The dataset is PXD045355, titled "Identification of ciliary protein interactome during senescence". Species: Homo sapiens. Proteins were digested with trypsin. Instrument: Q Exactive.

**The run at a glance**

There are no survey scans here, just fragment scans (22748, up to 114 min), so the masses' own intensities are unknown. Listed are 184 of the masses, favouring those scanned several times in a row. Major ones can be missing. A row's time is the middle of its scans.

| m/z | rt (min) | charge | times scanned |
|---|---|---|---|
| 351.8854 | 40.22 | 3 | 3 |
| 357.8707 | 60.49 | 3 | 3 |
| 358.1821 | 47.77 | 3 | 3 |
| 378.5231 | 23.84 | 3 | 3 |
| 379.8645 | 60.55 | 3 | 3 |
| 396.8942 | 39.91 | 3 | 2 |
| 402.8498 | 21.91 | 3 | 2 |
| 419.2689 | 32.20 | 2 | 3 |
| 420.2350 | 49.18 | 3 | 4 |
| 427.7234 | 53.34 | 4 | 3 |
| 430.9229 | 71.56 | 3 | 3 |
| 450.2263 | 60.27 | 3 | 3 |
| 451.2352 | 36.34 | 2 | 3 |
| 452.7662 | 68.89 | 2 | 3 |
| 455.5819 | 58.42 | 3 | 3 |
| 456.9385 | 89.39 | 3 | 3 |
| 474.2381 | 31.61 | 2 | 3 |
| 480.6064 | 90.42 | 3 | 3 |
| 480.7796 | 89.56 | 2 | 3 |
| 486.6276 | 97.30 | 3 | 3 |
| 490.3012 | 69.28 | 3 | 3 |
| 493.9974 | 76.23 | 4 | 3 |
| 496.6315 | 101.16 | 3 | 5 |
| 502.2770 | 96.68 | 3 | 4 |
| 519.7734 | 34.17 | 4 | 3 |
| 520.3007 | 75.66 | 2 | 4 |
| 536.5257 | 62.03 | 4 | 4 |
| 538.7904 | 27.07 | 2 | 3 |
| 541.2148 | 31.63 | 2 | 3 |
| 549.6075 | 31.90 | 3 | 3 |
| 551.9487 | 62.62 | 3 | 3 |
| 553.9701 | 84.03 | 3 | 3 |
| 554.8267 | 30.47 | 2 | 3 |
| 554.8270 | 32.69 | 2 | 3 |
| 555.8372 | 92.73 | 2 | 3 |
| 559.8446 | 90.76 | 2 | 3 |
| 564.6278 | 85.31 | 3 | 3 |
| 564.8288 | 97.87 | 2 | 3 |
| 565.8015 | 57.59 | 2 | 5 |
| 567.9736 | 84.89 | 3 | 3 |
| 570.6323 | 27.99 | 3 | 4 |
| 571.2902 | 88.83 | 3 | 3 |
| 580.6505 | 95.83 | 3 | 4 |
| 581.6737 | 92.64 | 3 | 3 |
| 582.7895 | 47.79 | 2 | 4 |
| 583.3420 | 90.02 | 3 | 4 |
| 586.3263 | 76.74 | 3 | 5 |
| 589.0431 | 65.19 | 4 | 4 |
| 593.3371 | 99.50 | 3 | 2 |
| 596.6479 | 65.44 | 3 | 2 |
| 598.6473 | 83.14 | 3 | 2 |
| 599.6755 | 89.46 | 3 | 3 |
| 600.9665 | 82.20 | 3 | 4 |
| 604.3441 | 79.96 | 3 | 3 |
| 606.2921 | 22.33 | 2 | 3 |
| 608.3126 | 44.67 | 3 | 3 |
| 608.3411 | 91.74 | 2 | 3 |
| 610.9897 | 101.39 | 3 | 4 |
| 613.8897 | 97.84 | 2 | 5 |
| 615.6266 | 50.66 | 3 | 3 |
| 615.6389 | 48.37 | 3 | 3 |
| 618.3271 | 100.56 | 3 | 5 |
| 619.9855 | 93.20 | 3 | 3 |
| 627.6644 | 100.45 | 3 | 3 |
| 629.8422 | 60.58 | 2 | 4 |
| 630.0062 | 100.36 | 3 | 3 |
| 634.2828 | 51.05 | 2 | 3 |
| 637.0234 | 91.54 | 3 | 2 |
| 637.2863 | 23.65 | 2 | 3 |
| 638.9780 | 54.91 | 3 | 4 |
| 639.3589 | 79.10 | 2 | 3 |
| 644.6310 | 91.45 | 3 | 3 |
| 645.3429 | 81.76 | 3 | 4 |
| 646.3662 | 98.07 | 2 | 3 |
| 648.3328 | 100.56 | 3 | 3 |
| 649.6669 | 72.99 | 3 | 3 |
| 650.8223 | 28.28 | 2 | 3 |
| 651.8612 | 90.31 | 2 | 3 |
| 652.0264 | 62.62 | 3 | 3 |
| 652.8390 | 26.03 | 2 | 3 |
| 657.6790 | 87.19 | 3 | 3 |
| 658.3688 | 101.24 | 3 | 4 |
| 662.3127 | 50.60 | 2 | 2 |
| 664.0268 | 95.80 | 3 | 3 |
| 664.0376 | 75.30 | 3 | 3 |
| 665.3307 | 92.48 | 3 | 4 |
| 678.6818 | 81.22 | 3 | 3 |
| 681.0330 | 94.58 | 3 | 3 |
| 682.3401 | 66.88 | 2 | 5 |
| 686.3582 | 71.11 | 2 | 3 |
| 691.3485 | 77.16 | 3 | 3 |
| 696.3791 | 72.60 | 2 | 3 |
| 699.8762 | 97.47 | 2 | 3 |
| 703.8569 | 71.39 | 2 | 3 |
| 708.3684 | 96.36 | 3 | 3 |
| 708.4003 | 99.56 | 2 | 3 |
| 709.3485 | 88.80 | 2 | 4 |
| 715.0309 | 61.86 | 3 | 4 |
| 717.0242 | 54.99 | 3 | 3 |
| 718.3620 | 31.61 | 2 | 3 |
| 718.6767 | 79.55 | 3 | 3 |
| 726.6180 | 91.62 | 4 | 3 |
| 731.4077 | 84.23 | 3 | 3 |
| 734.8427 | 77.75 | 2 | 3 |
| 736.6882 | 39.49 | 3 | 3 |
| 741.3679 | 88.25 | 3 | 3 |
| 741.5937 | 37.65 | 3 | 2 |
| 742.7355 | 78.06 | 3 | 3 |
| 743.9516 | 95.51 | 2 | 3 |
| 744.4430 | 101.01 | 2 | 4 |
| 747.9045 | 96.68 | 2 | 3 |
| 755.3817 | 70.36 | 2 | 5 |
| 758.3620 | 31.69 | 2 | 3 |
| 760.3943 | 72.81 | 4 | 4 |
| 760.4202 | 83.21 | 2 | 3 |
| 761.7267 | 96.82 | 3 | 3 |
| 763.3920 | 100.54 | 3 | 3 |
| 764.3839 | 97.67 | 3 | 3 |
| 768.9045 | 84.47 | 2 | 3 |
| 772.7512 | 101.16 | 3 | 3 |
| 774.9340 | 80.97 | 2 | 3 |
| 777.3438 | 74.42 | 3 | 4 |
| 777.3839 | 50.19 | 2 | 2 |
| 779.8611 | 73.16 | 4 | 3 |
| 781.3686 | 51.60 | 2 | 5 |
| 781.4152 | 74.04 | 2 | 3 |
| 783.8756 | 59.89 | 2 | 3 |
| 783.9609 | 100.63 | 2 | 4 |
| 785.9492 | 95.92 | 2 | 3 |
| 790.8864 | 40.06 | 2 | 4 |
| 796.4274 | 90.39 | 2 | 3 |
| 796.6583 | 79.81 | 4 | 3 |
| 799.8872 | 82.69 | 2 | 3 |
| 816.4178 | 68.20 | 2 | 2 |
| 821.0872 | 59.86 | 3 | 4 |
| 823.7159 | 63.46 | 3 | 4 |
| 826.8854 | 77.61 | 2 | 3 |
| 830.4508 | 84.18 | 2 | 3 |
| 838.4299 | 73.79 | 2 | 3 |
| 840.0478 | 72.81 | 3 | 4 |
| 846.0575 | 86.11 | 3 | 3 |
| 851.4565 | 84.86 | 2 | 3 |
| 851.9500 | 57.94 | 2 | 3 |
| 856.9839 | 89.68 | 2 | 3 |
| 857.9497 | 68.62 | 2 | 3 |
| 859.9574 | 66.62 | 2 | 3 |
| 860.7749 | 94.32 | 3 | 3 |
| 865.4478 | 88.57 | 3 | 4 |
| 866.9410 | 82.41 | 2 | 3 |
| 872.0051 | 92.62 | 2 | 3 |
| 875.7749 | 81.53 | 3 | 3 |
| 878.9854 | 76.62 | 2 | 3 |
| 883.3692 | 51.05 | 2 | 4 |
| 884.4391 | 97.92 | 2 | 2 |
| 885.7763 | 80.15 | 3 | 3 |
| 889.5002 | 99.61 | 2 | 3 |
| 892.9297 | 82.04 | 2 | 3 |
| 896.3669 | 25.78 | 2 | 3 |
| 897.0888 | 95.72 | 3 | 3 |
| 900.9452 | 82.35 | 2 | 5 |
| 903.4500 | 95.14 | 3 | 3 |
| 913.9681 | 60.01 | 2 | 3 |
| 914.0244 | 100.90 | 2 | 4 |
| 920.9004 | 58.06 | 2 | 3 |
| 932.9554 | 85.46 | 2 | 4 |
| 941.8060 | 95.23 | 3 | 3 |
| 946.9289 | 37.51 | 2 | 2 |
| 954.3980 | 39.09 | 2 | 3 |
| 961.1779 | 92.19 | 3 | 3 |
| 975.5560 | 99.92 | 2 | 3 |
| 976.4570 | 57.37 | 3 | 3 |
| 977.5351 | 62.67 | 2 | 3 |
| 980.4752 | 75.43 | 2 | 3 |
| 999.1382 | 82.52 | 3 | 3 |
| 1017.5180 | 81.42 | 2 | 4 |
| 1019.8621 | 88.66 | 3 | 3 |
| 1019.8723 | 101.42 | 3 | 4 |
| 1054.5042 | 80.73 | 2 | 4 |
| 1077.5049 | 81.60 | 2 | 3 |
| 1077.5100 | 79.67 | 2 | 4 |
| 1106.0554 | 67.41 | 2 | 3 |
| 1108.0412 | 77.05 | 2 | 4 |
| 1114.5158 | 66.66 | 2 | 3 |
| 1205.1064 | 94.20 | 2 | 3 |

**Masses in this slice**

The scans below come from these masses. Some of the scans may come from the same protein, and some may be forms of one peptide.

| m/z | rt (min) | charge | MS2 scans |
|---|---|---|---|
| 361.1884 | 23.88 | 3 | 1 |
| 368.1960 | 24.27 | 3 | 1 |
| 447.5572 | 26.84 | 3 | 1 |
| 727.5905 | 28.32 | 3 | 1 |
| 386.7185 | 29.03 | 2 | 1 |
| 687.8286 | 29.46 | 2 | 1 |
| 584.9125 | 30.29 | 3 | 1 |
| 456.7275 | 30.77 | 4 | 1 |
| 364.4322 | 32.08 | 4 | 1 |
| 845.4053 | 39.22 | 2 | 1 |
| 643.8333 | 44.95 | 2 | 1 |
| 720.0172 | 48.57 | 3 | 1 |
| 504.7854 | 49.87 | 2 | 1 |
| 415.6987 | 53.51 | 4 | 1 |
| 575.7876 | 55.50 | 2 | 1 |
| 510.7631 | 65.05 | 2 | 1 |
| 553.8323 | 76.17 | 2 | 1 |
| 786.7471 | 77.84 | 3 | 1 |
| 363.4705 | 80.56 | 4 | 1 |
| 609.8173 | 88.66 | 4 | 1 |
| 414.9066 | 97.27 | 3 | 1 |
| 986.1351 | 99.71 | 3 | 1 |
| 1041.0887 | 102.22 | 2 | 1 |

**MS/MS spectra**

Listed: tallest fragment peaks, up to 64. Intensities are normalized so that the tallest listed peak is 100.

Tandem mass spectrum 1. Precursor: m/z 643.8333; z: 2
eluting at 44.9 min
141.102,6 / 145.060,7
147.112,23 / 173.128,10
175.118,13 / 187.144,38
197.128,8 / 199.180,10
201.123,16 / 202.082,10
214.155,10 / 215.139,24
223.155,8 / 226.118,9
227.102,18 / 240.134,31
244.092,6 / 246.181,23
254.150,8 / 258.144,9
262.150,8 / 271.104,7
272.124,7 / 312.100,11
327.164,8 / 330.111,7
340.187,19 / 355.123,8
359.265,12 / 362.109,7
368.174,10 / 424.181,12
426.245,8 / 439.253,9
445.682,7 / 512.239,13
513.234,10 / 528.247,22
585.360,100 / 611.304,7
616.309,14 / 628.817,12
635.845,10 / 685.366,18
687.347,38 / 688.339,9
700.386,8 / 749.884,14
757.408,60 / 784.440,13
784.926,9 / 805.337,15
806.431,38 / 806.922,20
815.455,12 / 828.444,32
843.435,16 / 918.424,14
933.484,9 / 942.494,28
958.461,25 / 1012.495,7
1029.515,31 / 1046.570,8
Peptide call: GSLSNAGDPEIVK
Probability correct: 0.99
Source protein: Nardilysin (NRDC, O43847)
Interpreted peaks: 147.112 = y1, 246.181 = y2, 359.265 = y3, 585.360 = y5, 700.386 = y6, 757.408 = y7, 828.444 = y8, 942.494 = y9, 1029.515 = y10, 145.060 = b2, 258.144 = b3, 1012.495 = y10-17, 240.134 = b3-18, 327.164 = b4-18, 513.234 = b6-17, 244.092 = internal AGD, 340.187 = internal PEI, 439.253 = internal PEIV

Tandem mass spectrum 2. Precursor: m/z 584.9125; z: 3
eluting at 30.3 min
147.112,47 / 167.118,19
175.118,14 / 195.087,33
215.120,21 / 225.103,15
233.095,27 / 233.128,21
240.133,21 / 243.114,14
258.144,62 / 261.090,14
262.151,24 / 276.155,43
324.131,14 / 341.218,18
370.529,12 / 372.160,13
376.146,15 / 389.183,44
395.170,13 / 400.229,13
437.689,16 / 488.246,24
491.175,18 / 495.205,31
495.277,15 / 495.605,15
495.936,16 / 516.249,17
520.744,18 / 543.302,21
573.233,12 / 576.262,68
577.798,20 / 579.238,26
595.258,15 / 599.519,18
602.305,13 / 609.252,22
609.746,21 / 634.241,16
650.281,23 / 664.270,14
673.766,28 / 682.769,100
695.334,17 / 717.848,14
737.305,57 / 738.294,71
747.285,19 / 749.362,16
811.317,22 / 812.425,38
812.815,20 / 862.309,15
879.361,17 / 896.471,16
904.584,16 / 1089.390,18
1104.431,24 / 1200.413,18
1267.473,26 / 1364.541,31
Peptide call: KMEPYDDHSNMEEK
Probability correct: 0.99
Source protein: HAUS augmin-like complex subunit 6 (HAUS6, Q7Z4H7)
Interpreted peaks: 147.112 = y1, 276.155 = y2, 650.281 = y5, 737.305 = y6, 437.689 = y7^2+, 495.205 = y8^2+, 1104.431 = y9, 1267.473 = y10, 634.241 = y10^2+, 1364.541 = y11, 682.769 = y11^2+, 747.285 = y12^2+, 812.815 = y13^2+, 389.183 = b3, 879.361 = b7, 609.252 = b10^2+, 258.144 = y2-18, 673.766 = y11-18^2+, 738.294 = y12-18^2+, 243.114 = b2-17, 372.160 = b3-17, 579.238 = prec-17^3+, 233.095 = internal ME-28, 261.090 = internal ME, 491.175 = internal PYDD

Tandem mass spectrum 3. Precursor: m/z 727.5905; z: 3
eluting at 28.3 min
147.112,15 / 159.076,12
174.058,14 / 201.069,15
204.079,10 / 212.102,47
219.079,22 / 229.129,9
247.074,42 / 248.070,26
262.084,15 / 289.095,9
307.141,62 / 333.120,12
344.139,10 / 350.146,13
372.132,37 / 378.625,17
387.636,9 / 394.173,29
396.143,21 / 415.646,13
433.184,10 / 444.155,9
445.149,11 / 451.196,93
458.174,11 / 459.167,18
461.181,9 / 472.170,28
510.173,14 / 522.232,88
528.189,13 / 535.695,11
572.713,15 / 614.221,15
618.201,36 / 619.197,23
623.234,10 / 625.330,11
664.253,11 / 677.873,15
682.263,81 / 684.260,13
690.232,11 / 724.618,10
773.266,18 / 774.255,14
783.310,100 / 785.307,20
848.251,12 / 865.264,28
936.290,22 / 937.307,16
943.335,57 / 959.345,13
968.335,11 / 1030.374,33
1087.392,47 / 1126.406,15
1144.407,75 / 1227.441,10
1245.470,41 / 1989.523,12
Peptide call: MDPNC[Carbamidomethyl]SC[Carbamidomethyl]ATGGSC[Carbamidomethyl]TC[Carbamidomethyl]AGSC[Carbamidomethyl]K
Probability correct: 0.99
Source protein: Metallothionein-1E (MT1E, P04732)
Interpreted peaks: 147.112 = y1, 307.141 = y2, 394.173 = y3, 451.196 = y4, 522.232 = y5, 682.263 = y6, 783.310 = y7, 943.335 = y8, 472.170 = y8^2+, 1030.374 = y9, 1087.392 = y10, 1144.407 = y11, 572.713 = y11^2+, 1245.470 = y12, 623.234 = y12^2+, 247.074 = b2, 458.174 = b4, 618.201 = b5, 865.264 = b7, 936.290 = b8, 433.184 = y4-18, 664.253 = y6-18, 333.120 = y6-17^2+, 535.695 = y10-17^2+, 1126.406 = y11-18, 1227.441 = y12-18, 614.221 = y12-18^2+, 773.266 = y15-18^2+, 959.345 = y18-17^2+, 219.079 = a2, 159.076 = internal TG, 212.102 = internal PN, 248.070 = internal C[Carbamidomethyl]S, 262.084 = internal C[Carbamidomethyl]T, 289.095 = internal C[Carbamidomethyl]AG, 372.132 = internal PNC[Carbamidomethyl], 459.167 = internal PNC[Carbamidomethyl]S, 619.197 = internal PNC[Carbamidomethyl]SC[Carbamidomethyl], 690.232 = internal PNC[Carbamidomethyl]SC[Carbamidomethyl]A

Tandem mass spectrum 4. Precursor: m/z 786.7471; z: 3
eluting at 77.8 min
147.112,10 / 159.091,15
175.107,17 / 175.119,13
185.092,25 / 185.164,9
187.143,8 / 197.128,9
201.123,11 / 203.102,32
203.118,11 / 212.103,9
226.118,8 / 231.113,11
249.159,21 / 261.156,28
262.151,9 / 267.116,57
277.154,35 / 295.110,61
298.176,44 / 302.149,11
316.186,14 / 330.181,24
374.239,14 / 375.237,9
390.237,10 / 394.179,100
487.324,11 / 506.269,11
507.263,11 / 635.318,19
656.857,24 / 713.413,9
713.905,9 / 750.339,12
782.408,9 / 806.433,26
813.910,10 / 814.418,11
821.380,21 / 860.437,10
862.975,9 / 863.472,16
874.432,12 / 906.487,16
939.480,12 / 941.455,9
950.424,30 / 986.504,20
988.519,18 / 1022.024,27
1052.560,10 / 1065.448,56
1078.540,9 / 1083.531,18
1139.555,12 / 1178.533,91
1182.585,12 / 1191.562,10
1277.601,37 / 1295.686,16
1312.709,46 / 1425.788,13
Peptide call: TTIAC[Carbamidomethyl]SLGELPNLKEEDILNK
Probability correct: 0.99
Source protein: HAUS augmin-like complex subunit 6 (HAUS6, Q7Z4H7)
Interpreted peaks: 147.112 = y1, 261.156 = y2, 374.239 = y3, 487.324 = y4, 860.437 = y7, 1312.709 = y11, 656.857 = y11^2+, 1425.788 = y12, 806.433 = y14^2+, 862.975 = y15^2+, 906.487 = y16^2+, 986.504 = y17^2+, 1022.024 = y18^2+, 203.102 = b2, 316.186 = b3, 814.418 = b15^2+, 1295.686 = y11-17, 185.092 = b2-18, 298.176 = b3-18, 175.107 = a2, 863.472 = y15^2+ iso1
Probable second peptide in the scan: M[Oxidation]FVLDEADEMLSR/2 at m/z 786.36, with 175.119 = y1, 262.151 = y2, 295.110 = b2, 375.237 = y3, 394.179 = b3, 507.263 = b4, 635.318 = y5, 750.339 = y6, 821.380 = y7, 950.424 = y8, 1065.448 = y9, 1178.533 = y10, 1277.601 = y11

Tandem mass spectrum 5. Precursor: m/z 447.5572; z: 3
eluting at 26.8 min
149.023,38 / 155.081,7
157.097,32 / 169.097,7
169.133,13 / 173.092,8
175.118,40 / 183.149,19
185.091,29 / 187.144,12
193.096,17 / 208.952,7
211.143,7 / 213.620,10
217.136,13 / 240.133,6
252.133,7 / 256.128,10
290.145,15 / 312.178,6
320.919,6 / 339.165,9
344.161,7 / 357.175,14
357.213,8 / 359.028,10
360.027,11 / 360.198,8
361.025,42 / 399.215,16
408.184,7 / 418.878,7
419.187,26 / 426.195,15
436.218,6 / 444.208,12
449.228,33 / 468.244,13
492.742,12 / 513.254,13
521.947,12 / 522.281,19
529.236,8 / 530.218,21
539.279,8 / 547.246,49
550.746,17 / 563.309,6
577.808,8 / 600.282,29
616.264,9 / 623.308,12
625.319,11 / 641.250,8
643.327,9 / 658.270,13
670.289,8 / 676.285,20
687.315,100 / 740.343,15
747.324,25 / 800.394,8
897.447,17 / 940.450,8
Peptide call: SPATSPISSNSHR
Probability correct: 0.99
Source protein: Dual E2 ubiquitin-conjugating enzyme/E3 ubiquitin-protein ligase BIRC6 (BIRC6, Q9NR09)
Interpreted peaks: 175.118 = y1, 312.178 = y2, 399.215 = y3, 513.254 = y4, 600.282 = y5, 687.315 = y6, 344.161 = y6^2+, 800.394 = y7, 897.447 = y8, 449.228 = y8^2+, 492.742 = y9^2+, 185.091 = b2, 256.128 = b3, 357.175 = b4, 444.208 = b5, 670.289 = y6-17, 339.165 = b4-18, 426.195 = b5-18, 157.097 = a2, 155.081 = internal AT-18, 169.097 = internal PA, 173.092 = internal AT, 183.149 = internal PI-28, 211.143 = internal PI

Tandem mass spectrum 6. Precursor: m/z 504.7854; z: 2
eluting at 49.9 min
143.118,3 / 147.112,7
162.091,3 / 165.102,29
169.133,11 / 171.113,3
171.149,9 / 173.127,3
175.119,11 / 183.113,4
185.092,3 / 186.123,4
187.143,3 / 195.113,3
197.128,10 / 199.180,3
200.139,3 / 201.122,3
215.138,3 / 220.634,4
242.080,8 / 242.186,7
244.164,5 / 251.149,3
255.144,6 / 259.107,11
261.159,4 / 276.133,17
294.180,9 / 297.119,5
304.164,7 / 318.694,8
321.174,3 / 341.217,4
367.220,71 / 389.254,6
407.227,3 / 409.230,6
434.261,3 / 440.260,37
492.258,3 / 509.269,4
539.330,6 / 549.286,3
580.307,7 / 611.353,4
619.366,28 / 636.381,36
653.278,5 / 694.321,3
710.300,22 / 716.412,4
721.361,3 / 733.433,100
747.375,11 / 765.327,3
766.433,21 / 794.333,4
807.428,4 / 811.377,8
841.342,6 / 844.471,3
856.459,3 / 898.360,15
Peptide call: FQPPVPAPR
Probability correct: 0.99
Source protein: Pleckstrin homology-like domain family B member 1 (PHLDB1, Q86UU1)
Interpreted peaks: 175.119 = y1, 440.260 = y4, 220.634 = y4^2+, 539.330 = y5, 636.381 = y6, 318.694 = y6^2+, 733.433 = y7, 367.220 = y7^2+, 276.133 = b2, 255.144 = y2-17, 716.412 = y7-17, 844.471 = y8-17, 259.107 = b2-17, 169.133 = internal PV-28, 195.113 = internal PP, 197.128 = internal PV, 294.180 = internal PPV

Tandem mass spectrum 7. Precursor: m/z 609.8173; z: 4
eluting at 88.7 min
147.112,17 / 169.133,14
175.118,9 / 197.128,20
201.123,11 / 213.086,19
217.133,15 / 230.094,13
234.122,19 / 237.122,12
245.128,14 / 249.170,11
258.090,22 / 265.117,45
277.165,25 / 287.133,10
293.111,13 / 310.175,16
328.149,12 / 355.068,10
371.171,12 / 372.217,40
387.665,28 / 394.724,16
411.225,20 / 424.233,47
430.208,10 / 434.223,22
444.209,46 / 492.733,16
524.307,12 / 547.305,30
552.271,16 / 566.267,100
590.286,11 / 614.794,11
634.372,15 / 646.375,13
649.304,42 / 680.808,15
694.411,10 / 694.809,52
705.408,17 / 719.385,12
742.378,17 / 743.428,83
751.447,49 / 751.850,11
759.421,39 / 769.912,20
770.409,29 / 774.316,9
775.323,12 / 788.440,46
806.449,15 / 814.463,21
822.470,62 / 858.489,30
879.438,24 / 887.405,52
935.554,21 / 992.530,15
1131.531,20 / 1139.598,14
Peptide call: HQEQHNIPFPC[Carbamidomethyl]LLAGGLLTYK
Probability correct: 0.99
Source protein: Dual E2 ubiquitin-conjugating enzyme/E3 ubiquitin-protein ligase BIRC6 (BIRC6, Q9NR09)
Interpreted peaks: 147.112 = y1, 310.175 = y2, 411.225 = y3, 524.307 = y4, 694.411 = y6, 822.470 = y8, 935.554 = y9, 774.316 = b6, 387.665 = b6^2+, 887.405 = b7, 444.209 = b7^2+, 492.733 = b8^2+, 1131.531 = b9, 566.267 = b9^2+, 614.794 = b10^2+, 694.809 = b11^2+, 371.171 = internal PC[Carbamidomethyl]L

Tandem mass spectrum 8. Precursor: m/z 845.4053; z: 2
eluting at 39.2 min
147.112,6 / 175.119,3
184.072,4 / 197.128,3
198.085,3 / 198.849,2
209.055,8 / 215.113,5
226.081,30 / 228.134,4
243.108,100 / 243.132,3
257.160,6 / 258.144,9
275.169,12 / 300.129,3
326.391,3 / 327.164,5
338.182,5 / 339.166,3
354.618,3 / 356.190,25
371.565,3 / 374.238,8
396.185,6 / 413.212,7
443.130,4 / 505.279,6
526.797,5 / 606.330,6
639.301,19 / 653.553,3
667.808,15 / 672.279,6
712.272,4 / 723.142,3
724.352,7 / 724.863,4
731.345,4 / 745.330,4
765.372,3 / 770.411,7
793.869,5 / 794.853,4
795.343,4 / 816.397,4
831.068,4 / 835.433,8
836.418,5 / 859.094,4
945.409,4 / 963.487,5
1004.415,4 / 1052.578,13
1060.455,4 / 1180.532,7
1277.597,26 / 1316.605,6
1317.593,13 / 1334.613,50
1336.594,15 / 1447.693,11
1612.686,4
Peptide call: NQIGPGC[Carbamidomethyl]QTQTMVQK
Probability correct: 0.99
Source protein: Pleckstrin homology-like domain family B member 1 (PHLDB1, Q86UU1)
Interpreted peaks: 147.112 = y1, 275.169 = y2, 374.238 = y3, 505.279 = y4, 606.330 = y5, 835.433 = y7, 963.487 = y8, 1180.532 = y10, 1277.597 = y11, 639.301 = y11^2+, 1334.613 = y12, 667.808 = y12^2+, 1447.693 = y13, 724.352 = y13^2+, 243.108 = b2, 356.190 = b3, 413.212 = b4, 257.160 = y2-18, 258.144 = y2-17, 1316.605 = y12-18, 1317.593 = y12-17, 226.081 = b2-17, 338.182 = b3-18, 339.166 = b3-17, 396.185 = b4-17, 215.113 = a2, 228.134 = internal VQ

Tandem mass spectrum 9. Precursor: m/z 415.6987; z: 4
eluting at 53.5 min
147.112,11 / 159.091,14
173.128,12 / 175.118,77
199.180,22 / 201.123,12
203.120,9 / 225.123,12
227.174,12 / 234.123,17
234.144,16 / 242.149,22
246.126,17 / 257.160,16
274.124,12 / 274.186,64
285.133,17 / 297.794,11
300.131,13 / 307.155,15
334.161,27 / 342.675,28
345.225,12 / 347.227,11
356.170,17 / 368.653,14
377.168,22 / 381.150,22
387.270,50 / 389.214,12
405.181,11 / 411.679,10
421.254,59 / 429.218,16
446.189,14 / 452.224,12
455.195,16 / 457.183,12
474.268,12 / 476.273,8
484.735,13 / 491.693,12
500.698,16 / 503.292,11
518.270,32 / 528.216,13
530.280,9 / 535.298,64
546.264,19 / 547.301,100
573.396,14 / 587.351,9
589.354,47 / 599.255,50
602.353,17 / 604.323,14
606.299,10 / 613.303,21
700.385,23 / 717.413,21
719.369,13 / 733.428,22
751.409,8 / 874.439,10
Peptide call: KEGHWDC[Carbamidomethyl]SIC[Carbamidomethyl]LVR
Probability correct: 0.99
Source protein: E3 SUMO-protein ligase RanBP2 (RANBP2, P49792)
Interpreted peaks: 175.118 = y1, 274.186 = y2, 387.270 = y3, 547.301 = y4, 452.224 = b4, 377.168 = b6^2+, 457.183 = b7^2+, 500.698 = b8^2+, 257.160 = y2-17, 368.653 = b6-17^2+, 491.693 = b8-18^2+, 159.091 = immonium W
Probable second peptide in the scan: AFHQDLNFVR/3 at m/z 416.22, with 356.170 = b3, 421.254 = y3, 535.298 = y4, 599.255 = b5

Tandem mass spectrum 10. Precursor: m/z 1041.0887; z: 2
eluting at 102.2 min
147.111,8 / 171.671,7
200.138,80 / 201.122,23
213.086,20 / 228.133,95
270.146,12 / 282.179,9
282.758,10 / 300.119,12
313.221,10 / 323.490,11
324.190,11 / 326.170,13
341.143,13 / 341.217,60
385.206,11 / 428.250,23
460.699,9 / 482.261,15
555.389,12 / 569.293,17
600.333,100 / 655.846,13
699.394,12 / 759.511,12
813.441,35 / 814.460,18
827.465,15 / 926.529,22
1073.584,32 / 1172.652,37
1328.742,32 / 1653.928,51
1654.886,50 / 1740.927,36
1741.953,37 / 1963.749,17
Peptide call: NLISPDLGVVFLNVPENLK
Probability correct: 0.99
Source protein: Microtubule-associated protein 1B (MAP1B, P46821)
Interpreted peaks: 147.111 = y1, 600.333 = y5, 699.394 = y6, 813.441 = y7, 926.529 = y8, 1073.584 = y9, 1172.652 = y10, 1328.742 = y12, 1653.928 = y15, 827.465 = y15^2+, 1740.927 = y16, 228.133 = b2, 341.217 = b3, 428.250 = b4, 324.190 = b3-17, 200.138 = a2, 313.221 = a3, 201.122 = internal IS, 213.086 = internal PD, 300.119 = internal SPD, 326.170 = internal PDL, 341.143 = internal PEN, 385.206 = internal DLGV, 482.261 = internal PDLGV

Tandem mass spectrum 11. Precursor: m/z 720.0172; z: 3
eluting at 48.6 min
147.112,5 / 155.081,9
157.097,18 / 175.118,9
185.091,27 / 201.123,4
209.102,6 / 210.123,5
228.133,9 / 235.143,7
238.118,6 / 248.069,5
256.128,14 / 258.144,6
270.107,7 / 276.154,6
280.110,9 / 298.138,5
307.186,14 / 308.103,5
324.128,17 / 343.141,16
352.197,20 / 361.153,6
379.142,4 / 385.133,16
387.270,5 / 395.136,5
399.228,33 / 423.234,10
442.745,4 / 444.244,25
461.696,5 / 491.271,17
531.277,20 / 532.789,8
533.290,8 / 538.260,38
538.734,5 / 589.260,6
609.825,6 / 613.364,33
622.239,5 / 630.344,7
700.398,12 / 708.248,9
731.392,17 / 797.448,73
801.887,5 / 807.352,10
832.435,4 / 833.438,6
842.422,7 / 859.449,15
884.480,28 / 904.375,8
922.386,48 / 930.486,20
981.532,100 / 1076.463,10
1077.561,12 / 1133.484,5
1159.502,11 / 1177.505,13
Peptide call: TLHADPGDDPGTPSPSPEVIR
Probability correct: 0.99
Source protein: GEM-interacting protein (GMIP, Q9P107)
Interpreted peaks: 175.118 = y1, 387.270 = y3, 613.364 = y5, 307.186 = y5^2+, 700.398 = y6, 797.448 = y7, 399.228 = y7^2+, 884.480 = y8, 442.745 = y8^2+, 981.532 = y9, 491.271 = y9^2+, 352.197 = b3, 423.234 = b4, 538.260 = b5, 807.352 = b8, 922.386 = b9, 461.696 = b9^2+, 1076.463 = b11, 538.734 = b11^2+, 1177.505 = b12, 589.260 = b12^2+, 532.789 = y10-18^2+, 609.825 = y12-18^2+, 801.887 = y16-18^2+, 904.375 = b9-18, 1159.502 = b12-18, 155.081 = internal PG, 157.097 = internal PS-28, 185.091 = internal PS, 209.102 = internal HA, 238.118 = internal PGT-18, 256.128 = internal PGT, 270.107 = internal DPG, 324.128 = internal HAD, 385.133 = internal DPGD, 533.290 = y10-18^2+ iso1

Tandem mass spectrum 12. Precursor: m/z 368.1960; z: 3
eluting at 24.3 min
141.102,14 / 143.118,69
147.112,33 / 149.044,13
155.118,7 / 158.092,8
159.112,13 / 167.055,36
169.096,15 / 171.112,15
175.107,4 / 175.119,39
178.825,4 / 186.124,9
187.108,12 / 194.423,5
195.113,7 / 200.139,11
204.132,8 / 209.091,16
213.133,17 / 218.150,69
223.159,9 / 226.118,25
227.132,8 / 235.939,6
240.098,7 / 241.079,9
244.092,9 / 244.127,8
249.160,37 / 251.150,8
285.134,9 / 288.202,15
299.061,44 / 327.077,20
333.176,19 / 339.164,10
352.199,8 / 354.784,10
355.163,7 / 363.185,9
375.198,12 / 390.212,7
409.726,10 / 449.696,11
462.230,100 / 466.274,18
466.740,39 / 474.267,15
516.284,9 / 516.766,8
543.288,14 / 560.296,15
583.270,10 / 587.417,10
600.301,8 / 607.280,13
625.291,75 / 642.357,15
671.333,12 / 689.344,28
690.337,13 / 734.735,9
Peptide call: AVDKENLDAK
Probability correct: 0.99
Source protein: HAUS augmin-like complex subunit 3 (HAUS3, Q68CZ6)
Interpreted peaks: 147.112 = y1, 218.150 = y2, 333.176 = y3, 560.296 = y5, 689.344 = y6, 466.740 = y8^2+, 171.112 = b2, 200.139 = y2-18, 671.333 = y6-18, 143.118 = a2

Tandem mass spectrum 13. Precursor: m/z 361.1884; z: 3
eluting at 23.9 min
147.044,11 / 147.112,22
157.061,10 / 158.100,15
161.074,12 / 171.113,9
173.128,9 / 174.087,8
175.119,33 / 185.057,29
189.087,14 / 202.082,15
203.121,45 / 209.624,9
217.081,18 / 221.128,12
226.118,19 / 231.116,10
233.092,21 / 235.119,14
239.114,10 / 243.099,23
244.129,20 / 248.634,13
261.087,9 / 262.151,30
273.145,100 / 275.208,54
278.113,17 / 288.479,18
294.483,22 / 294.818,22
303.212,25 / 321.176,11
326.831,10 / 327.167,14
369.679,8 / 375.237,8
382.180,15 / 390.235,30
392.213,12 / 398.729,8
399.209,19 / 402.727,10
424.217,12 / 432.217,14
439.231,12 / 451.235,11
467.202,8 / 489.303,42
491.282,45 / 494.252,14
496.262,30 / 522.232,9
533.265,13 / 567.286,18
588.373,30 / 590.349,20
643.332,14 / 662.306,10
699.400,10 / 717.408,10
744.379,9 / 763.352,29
Peptide call: YNSEVVDKK
Probability correct: 0.99
Source protein: Nardilysin (NRDC, O43847)
Interpreted peaks: 147.112 = y1, 275.208 = y2, 390.235 = y3, 489.303 = y4, 588.373 = y5, 717.408 = y6, 402.727 = y7^2+, 278.113 = b2, 699.400 = y6-18, 451.235 = y8-17^2+, 261.087 = b2-17

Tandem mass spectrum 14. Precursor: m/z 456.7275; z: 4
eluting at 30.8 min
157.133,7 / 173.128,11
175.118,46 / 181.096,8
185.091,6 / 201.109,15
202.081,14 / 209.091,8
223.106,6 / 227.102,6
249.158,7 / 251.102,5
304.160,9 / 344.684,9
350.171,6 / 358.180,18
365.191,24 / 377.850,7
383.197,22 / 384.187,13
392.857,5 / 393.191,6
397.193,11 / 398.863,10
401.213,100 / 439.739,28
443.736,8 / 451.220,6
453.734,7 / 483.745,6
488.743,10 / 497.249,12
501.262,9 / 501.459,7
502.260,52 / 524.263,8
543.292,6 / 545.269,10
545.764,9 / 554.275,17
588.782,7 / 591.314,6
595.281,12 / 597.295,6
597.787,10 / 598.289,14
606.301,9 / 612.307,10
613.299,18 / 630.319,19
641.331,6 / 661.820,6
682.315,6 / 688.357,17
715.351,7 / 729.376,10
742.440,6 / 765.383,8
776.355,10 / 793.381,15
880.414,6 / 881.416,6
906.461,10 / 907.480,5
Peptide call: KREESYLSNSQTPER
Probability correct: 0.99
Source protein: HAUS augmin-like complex subunit 6 (HAUS6, Q7Z4H7)
Interpreted peaks: 175.118 = y1, 304.160 = y2, 401.213 = y3, 201.109 = y3^2+, 502.260 = y4, 543.292 = b4, 630.319 = b5, 793.381 = b6, 397.193 = b6^2+, 906.461 = b7, 453.734 = b7^2+, 497.249 = b8^2+, 554.275 = b9^2+, 597.787 = b10^2+, 398.863 = b10^3+, 661.820 = b11^2+, 383.197 = y3-18, 384.187 = y3-17, 350.171 = y6-18^2+, 612.307 = b5-18, 613.299 = b5-17, 776.355 = b6-17, 488.743 = b8-17^2+, 545.269 = b9-18^2+, 545.764 = b9-17^2+, 588.782 = b10-18^2+, 765.383 = a6, 202.081 = internal SN, 209.091 = internal PE-18, 223.106 = internal SY-28, 227.102 = internal PE, 251.102 = internal SY, 451.220 = internal SYLS, 598.289 = b10^2+ iso1

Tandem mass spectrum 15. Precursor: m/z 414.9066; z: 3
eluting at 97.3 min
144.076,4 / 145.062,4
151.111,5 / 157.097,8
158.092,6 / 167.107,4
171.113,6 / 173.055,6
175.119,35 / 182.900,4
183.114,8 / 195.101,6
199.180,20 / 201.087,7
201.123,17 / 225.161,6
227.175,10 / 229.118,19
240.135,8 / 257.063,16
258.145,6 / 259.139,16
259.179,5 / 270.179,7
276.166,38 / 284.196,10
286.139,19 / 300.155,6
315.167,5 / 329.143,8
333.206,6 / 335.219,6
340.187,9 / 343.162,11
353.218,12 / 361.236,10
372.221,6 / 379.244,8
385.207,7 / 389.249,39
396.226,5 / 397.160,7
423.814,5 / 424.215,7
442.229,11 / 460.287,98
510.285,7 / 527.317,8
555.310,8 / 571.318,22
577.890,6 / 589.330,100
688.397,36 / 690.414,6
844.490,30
Peptide call: GDLIGVVEALTR
Probability correct: 0.99
Source protein: Patatin-like phospholipase domain-containing protein 6 (PNPLA6, Q8IY17)
Interpreted peaks: 175.119 = y1, 276.166 = y2, 389.249 = y3, 460.287 = y4, 589.330 = y5, 688.397 = y6, 844.490 = y8, 173.055 = b2, 286.139 = b3, 555.310 = b6, 158.092 = y1-17, 259.139 = y2-17, 372.221 = y3-17, 571.318 = y5-18, 527.317 = y10-17^2+, 145.062 = a2, 258.145 = a3, 157.097 = internal GV, 171.113 = internal IG, 199.180 = internal LI-28, 201.087 = internal EA, 201.123 = internal DL-28, 227.175 = internal LI, 229.118 = internal DL, 270.179 = internal IGV, 284.196 = internal LIG, 300.155 = internal VEA, 385.207 = internal GVVE

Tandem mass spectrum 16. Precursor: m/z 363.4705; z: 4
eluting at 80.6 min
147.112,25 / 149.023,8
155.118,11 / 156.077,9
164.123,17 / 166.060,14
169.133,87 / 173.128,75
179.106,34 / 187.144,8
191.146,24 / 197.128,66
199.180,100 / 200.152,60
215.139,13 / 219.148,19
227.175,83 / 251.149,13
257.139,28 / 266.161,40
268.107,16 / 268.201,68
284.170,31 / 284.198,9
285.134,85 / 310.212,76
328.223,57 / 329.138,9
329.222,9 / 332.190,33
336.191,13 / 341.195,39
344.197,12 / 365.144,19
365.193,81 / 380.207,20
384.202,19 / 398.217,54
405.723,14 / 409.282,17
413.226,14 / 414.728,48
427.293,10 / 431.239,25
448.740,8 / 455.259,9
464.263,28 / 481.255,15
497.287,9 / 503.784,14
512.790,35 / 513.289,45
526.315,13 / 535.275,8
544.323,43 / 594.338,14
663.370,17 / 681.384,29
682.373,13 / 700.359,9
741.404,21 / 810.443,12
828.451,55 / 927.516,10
Peptide call: IITVPVFHLFHK
Probability correct: 0.99
Source protein: Dual E2 ubiquitin-conjugating enzyme/E3 ubiquitin-protein ligase BIRC6 (BIRC6, Q9NR09)
Interpreted peaks: 147.112 = y1, 284.170 = y2, 431.239 = y3, 544.323 = y4, 681.384 = y5, 341.195 = y5^2+, 828.451 = y6, 414.728 = y6^2+, 927.516 = y7, 464.263 = y7^2+, 512.790 = y8^2+, 227.175 = b2, 328.223 = b3, 427.293 = b4, 266.161 = y2-18, 413.226 = y3-18, 526.315 = y4-18, 310.212 = b3-18, 409.282 = b4-18, 199.180 = a2, 344.197 = internal PVF, 384.202 = internal VFH, 398.217 = internal FHL, 481.255 = internal PVFH, 497.287 = internal VFHL, 535.275 = internal HLFH, 594.338 = internal PVFHL, 741.404 = internal PVFHLF, 513.289 = y8^2+ iso1

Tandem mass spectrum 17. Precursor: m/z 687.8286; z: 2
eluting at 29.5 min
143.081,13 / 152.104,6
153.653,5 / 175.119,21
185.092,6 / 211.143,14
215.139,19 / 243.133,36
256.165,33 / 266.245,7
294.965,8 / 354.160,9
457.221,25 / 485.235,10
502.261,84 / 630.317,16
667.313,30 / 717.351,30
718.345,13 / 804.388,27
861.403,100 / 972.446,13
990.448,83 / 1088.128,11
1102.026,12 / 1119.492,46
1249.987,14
Peptide call: AALEEGSSQPTER
Probability correct: 0.99
Source protein: Gamma-tubulin complex component 6 (TUBGCP6, Q96RT7)
Interpreted peaks: 175.119 = y1, 502.261 = y4, 630.317 = y5, 717.351 = y6, 804.388 = y7, 861.403 = y8, 990.448 = y9, 1119.492 = y10, 143.081 = b2, 256.165 = b3, 485.235 = y4-17, 215.139 = internal LE-28, 243.133 = internal LE

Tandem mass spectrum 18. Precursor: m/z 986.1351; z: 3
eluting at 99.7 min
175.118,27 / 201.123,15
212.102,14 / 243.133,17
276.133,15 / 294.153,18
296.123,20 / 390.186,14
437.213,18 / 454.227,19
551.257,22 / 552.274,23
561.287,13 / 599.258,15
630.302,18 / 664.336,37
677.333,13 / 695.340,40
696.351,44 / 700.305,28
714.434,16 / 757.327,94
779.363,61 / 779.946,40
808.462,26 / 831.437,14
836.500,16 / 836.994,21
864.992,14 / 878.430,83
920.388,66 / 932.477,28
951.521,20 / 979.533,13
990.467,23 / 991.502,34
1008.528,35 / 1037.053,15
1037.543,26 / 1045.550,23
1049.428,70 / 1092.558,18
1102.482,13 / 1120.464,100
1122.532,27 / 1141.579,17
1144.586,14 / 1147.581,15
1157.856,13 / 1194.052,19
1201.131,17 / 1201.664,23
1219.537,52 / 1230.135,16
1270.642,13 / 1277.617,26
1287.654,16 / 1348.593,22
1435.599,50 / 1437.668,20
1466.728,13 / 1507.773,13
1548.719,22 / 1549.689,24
Peptide call: GVHVSGASPESISSLLSEVAEYGTC[Carbamidomethyl]YTR
Probability correct: 0.99
Source protein: Gamma-tubulin complex component 6 (TUBGCP6, Q96RT7)
Interpreted peaks: 175.118 = y1, 599.258 = y4, 700.305 = y5, 757.327 = y6, 920.388 = y7, 1049.428 = y8, 1120.464 = y9, 1219.537 = y10, 1348.593 = y11, 1435.599 = y12, 1548.719 = y13, 294.153 = b3, 695.340 = b8, 561.287 = b12^2+, 1122.532 = y20-18^2+, 677.333 = b8-18, 990.467 = b11-18, 552.274 = b12-18^2+, 1277.617 = b14-18, 201.123 = internal SI

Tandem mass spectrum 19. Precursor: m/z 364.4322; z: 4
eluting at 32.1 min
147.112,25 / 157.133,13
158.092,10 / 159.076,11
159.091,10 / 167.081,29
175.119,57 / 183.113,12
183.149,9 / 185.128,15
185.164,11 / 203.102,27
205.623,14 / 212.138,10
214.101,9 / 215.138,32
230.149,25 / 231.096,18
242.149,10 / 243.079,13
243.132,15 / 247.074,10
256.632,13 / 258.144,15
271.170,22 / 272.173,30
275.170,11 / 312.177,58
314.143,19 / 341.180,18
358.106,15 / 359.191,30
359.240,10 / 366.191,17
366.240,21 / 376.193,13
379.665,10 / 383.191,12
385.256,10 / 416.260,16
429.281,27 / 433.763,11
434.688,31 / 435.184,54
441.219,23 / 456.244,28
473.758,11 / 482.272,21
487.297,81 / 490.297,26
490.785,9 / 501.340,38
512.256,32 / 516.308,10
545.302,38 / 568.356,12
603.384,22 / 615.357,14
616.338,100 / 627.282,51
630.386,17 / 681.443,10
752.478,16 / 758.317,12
Peptide call: TKEPIQMDAEHR
Probability correct: 0.99
Source protein: HAUS augmin-like complex subunit 6 (HAUS6, Q7Z4H7)
Interpreted peaks: 175.119 = y1, 312.177 = y2, 441.219 = y3, 512.256 = y4, 256.632 = y4^2+, 627.282 = y5, 314.143 = y5^2+, 758.317 = y6, 379.665 = y6^2+, 230.149 = b2, 359.191 = b3, 456.244 = b4, 158.092 = y1-17, 434.688 = y7-18^2+, 435.184 = y7-17^2+, 212.138 = b2-18, 341.180 = b3-18

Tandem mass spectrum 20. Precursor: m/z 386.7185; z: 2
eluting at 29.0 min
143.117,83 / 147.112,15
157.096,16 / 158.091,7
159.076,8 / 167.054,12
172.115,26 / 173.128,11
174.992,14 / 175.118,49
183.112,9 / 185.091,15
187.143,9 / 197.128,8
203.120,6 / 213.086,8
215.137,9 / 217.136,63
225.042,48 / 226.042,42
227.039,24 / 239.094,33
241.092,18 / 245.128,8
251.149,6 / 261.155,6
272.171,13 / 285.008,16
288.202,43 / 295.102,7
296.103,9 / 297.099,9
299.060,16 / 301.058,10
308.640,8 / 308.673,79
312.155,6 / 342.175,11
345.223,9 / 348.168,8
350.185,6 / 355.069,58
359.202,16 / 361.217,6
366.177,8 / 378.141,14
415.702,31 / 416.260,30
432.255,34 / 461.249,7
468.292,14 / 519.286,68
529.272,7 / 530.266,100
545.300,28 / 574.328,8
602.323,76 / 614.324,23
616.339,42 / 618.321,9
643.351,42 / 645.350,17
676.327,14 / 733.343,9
Peptide call: GVPSAVSR
Probability correct: 0.99
Source protein: Gamma-tubulin complex component 3 (TUBGCP3, Q96CW5)
Interpreted peaks: 175.118 = y1, 361.217 = y3, 432.255 = y4, 519.286 = y5, 616.339 = y6, 308.673 = y6^2+, 157.096 = b2, 158.091 = y1-17

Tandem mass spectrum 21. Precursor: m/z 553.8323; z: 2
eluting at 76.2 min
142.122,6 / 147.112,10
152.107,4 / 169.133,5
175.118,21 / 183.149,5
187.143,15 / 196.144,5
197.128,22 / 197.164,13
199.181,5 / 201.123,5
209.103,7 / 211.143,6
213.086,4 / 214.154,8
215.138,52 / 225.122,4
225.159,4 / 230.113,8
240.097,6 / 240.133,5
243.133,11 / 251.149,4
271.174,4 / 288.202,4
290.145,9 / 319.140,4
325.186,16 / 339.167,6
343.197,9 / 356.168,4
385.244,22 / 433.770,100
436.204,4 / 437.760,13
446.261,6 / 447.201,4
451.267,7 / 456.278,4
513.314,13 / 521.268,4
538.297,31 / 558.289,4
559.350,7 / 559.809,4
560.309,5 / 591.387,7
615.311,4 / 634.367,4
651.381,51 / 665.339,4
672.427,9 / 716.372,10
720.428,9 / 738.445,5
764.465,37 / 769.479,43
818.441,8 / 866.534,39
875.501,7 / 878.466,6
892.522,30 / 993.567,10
Peptide call: LTQILSYLR
Probability correct: 0.99
Source protein: Protein Red (IK, Q13123)
Interpreted peaks: 175.118 = y1, 288.202 = y2, 451.267 = y3, 538.297 = y4, 651.381 = y5, 764.465 = y6, 892.522 = y7, 993.567 = y8, 215.138 = b2, 343.197 = b3, 456.278 = b4, 271.174 = y2-17, 521.268 = y4-17, 875.501 = y7-17, 437.760 = y7-18^2+, 197.128 = b2-18, 325.186 = b3-18, 187.143 = a2, 201.123 = internal LS, 230.113 = internal TQ

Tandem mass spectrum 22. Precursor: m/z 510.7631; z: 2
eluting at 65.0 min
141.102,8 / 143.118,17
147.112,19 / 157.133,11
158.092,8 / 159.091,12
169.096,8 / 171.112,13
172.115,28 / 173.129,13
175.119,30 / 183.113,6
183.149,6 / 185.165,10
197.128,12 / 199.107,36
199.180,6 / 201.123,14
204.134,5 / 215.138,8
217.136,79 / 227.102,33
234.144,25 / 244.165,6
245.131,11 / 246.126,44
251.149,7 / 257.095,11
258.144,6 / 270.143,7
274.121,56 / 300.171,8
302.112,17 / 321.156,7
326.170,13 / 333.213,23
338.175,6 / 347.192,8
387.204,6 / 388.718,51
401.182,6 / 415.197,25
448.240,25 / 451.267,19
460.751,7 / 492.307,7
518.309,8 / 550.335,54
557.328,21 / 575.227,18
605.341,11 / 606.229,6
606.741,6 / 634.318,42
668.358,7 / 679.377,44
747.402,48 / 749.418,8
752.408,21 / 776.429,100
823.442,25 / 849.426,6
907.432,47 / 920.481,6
Peptide call: IC[Carbamidomethyl]IWDVSK
Probability correct: 0.99
Source protein: Dual E2 ubiquitin-conjugating enzyme/E3 ubiquitin-protein ligase BIRC6 (BIRC6, Q9NR09)
Interpreted peaks: 147.112 = y1, 234.144 = y2, 333.213 = y3, 448.240 = y4, 634.318 = y5, 747.402 = y6, 907.432 = y7, 274.121 = b2, 387.204 = b3, 246.126 = a2, 401.182 = internal WDV, 415.197 = internal IWD, 575.227 = internal C[Carbamidomethyl]IWD, 159.091 = immonium W
Probable second peptide in the scan: MLPEVLYR/2 at m/z 510.78, with 175.119 = y1, 245.131 = b2, 451.267 = y3, 550.335 = y4, 679.377 = y5, 776.429 = y6

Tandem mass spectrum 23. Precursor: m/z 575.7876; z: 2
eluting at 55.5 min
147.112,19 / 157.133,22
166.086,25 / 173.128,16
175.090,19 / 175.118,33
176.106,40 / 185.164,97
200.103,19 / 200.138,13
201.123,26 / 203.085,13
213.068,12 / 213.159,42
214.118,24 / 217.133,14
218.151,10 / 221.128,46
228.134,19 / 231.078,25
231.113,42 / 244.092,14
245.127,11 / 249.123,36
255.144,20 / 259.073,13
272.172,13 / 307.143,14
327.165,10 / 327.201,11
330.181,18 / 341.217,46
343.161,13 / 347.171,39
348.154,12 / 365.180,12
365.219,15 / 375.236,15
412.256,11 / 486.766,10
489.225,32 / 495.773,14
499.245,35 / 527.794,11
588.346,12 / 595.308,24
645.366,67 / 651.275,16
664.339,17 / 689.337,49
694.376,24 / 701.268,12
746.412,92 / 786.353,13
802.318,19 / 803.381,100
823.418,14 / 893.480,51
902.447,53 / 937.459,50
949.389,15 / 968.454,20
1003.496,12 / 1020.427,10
Peptide call: FTVNLSGC[Carbamidomethyl]PR
Probability correct: 0.99
Source protein: Mini-chromosome maintenance complex-binding protein (MCMBP, Q9BTE3)
Interpreted peaks: 175.118 = y1, 272.172 = y2, 489.225 = y4, 689.337 = y6, 803.381 = y7, 902.447 = y8, 1003.496 = y9, 249.123 = b2, 255.144 = y2-17, 786.353 = y7-17, 231.113 = b2-18, 330.181 = b3-18, 221.128 = a2, 327.201 = internal VNL

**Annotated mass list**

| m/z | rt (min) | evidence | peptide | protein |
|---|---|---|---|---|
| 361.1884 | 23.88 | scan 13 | YNSEVVDKK | NRDC |
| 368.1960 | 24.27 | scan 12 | AVDKENLDAK | HAUS3 |
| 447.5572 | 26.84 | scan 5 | SPATSPISSNSHR | BIRC6 |
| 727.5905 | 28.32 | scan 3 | MDPNC[Carbamidomethyl]SC[Carbamidomethyl]ATGGSC[Carbamidomethyl]TC[Carbamidomethyl]AGSC[Carbamidomethyl]K | MT1E |
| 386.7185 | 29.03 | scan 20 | GVPSAVSR | TUBGCP3 |
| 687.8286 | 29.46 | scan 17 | AALEEGSSQPTER | TUBGCP6 |
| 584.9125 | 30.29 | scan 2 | KMEPYDDHSNMEEK | HAUS6 |
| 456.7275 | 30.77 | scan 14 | KREESYLSNSQTPER | HAUS6 |
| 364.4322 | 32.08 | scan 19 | TKEPIQMDAEHR | HAUS6 |
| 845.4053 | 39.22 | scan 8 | NQIGPGC[Carbamidomethyl]QTQTMVQK | PHLDB1 |
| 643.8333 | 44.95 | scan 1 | GSLSNAGDPEIVK | NRDC |
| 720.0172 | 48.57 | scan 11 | TLHADPGDDPGTPSPSPEVIR | GMIP |
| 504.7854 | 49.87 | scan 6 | FQPPVPAPR | PHLDB1 |
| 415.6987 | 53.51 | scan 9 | KEGHWDC[Carbamidomethyl]SIC[Carbamidomethyl]LVR | RANBP2 |
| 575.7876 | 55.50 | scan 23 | FTVNLSGC[Carbamidomethyl]PR | MCMBP |
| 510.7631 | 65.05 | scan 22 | IC[Carbamidomethyl]IWDVSK | BIRC6 |
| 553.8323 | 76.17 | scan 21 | LTQILSYLR | IK |
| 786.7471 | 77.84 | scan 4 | TTIAC[Carbamidomethyl]SLGELPNLKEEDILNK | HAUS6 |
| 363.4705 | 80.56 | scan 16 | IITVPVFHLFHK | BIRC6 |
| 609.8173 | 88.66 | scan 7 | HQEQHNIPFPC[Carbamidomethyl]LLAGGLLTYK | BIRC6 |
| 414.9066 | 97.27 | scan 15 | GDLIGVVEALTR | PNPLA6 |
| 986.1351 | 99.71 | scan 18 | GVHVSGASPESISSLLSEVAEYGTC[Carbamidomethyl]YTR | TUBGCP6 |
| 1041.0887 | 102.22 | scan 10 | NLISPDLGVVFLNVPENLK | MAP1B |

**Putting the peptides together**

- Scans 1 and 13: 2 peptides of Nardilysin (NRDC, O43847). These scans cover residues 93-105 and 986-994 of its 1151 residues.
- Scans 2, 4, 14 and 19: 4 peptides of HAUS augmin-like complex subunit 6 (HAUS6, Q7Z4H7). These scans cover residues 217-230, 607-618, 847-861 and 922-942 of its 955 residues.
- Scans 5, 7, 16 and 22: 4 peptides of Dual E2 ubiquitin-conjugating enzyme/E3 ubiquitin-protein ligase BIRC6 (BIRC6, Q9NR09). These scans cover residues 409-416, 556-589 and 3959-3970 of its 4857 residues.
- Scans 6 and 8: 2 peptides of Pleckstrin homology-like domain family B member 1 (PHLDB1, Q86UU1). These scans cover residues 7-21 and 384-392 of its 1377 residues.
- Scans 17 and 18: 2 peptides of Gamma-tubulin complex component 6 (TUBGCP6, Q96RT7). These scans cover residues 382-409 and 1012-1024 of its 1819 residues.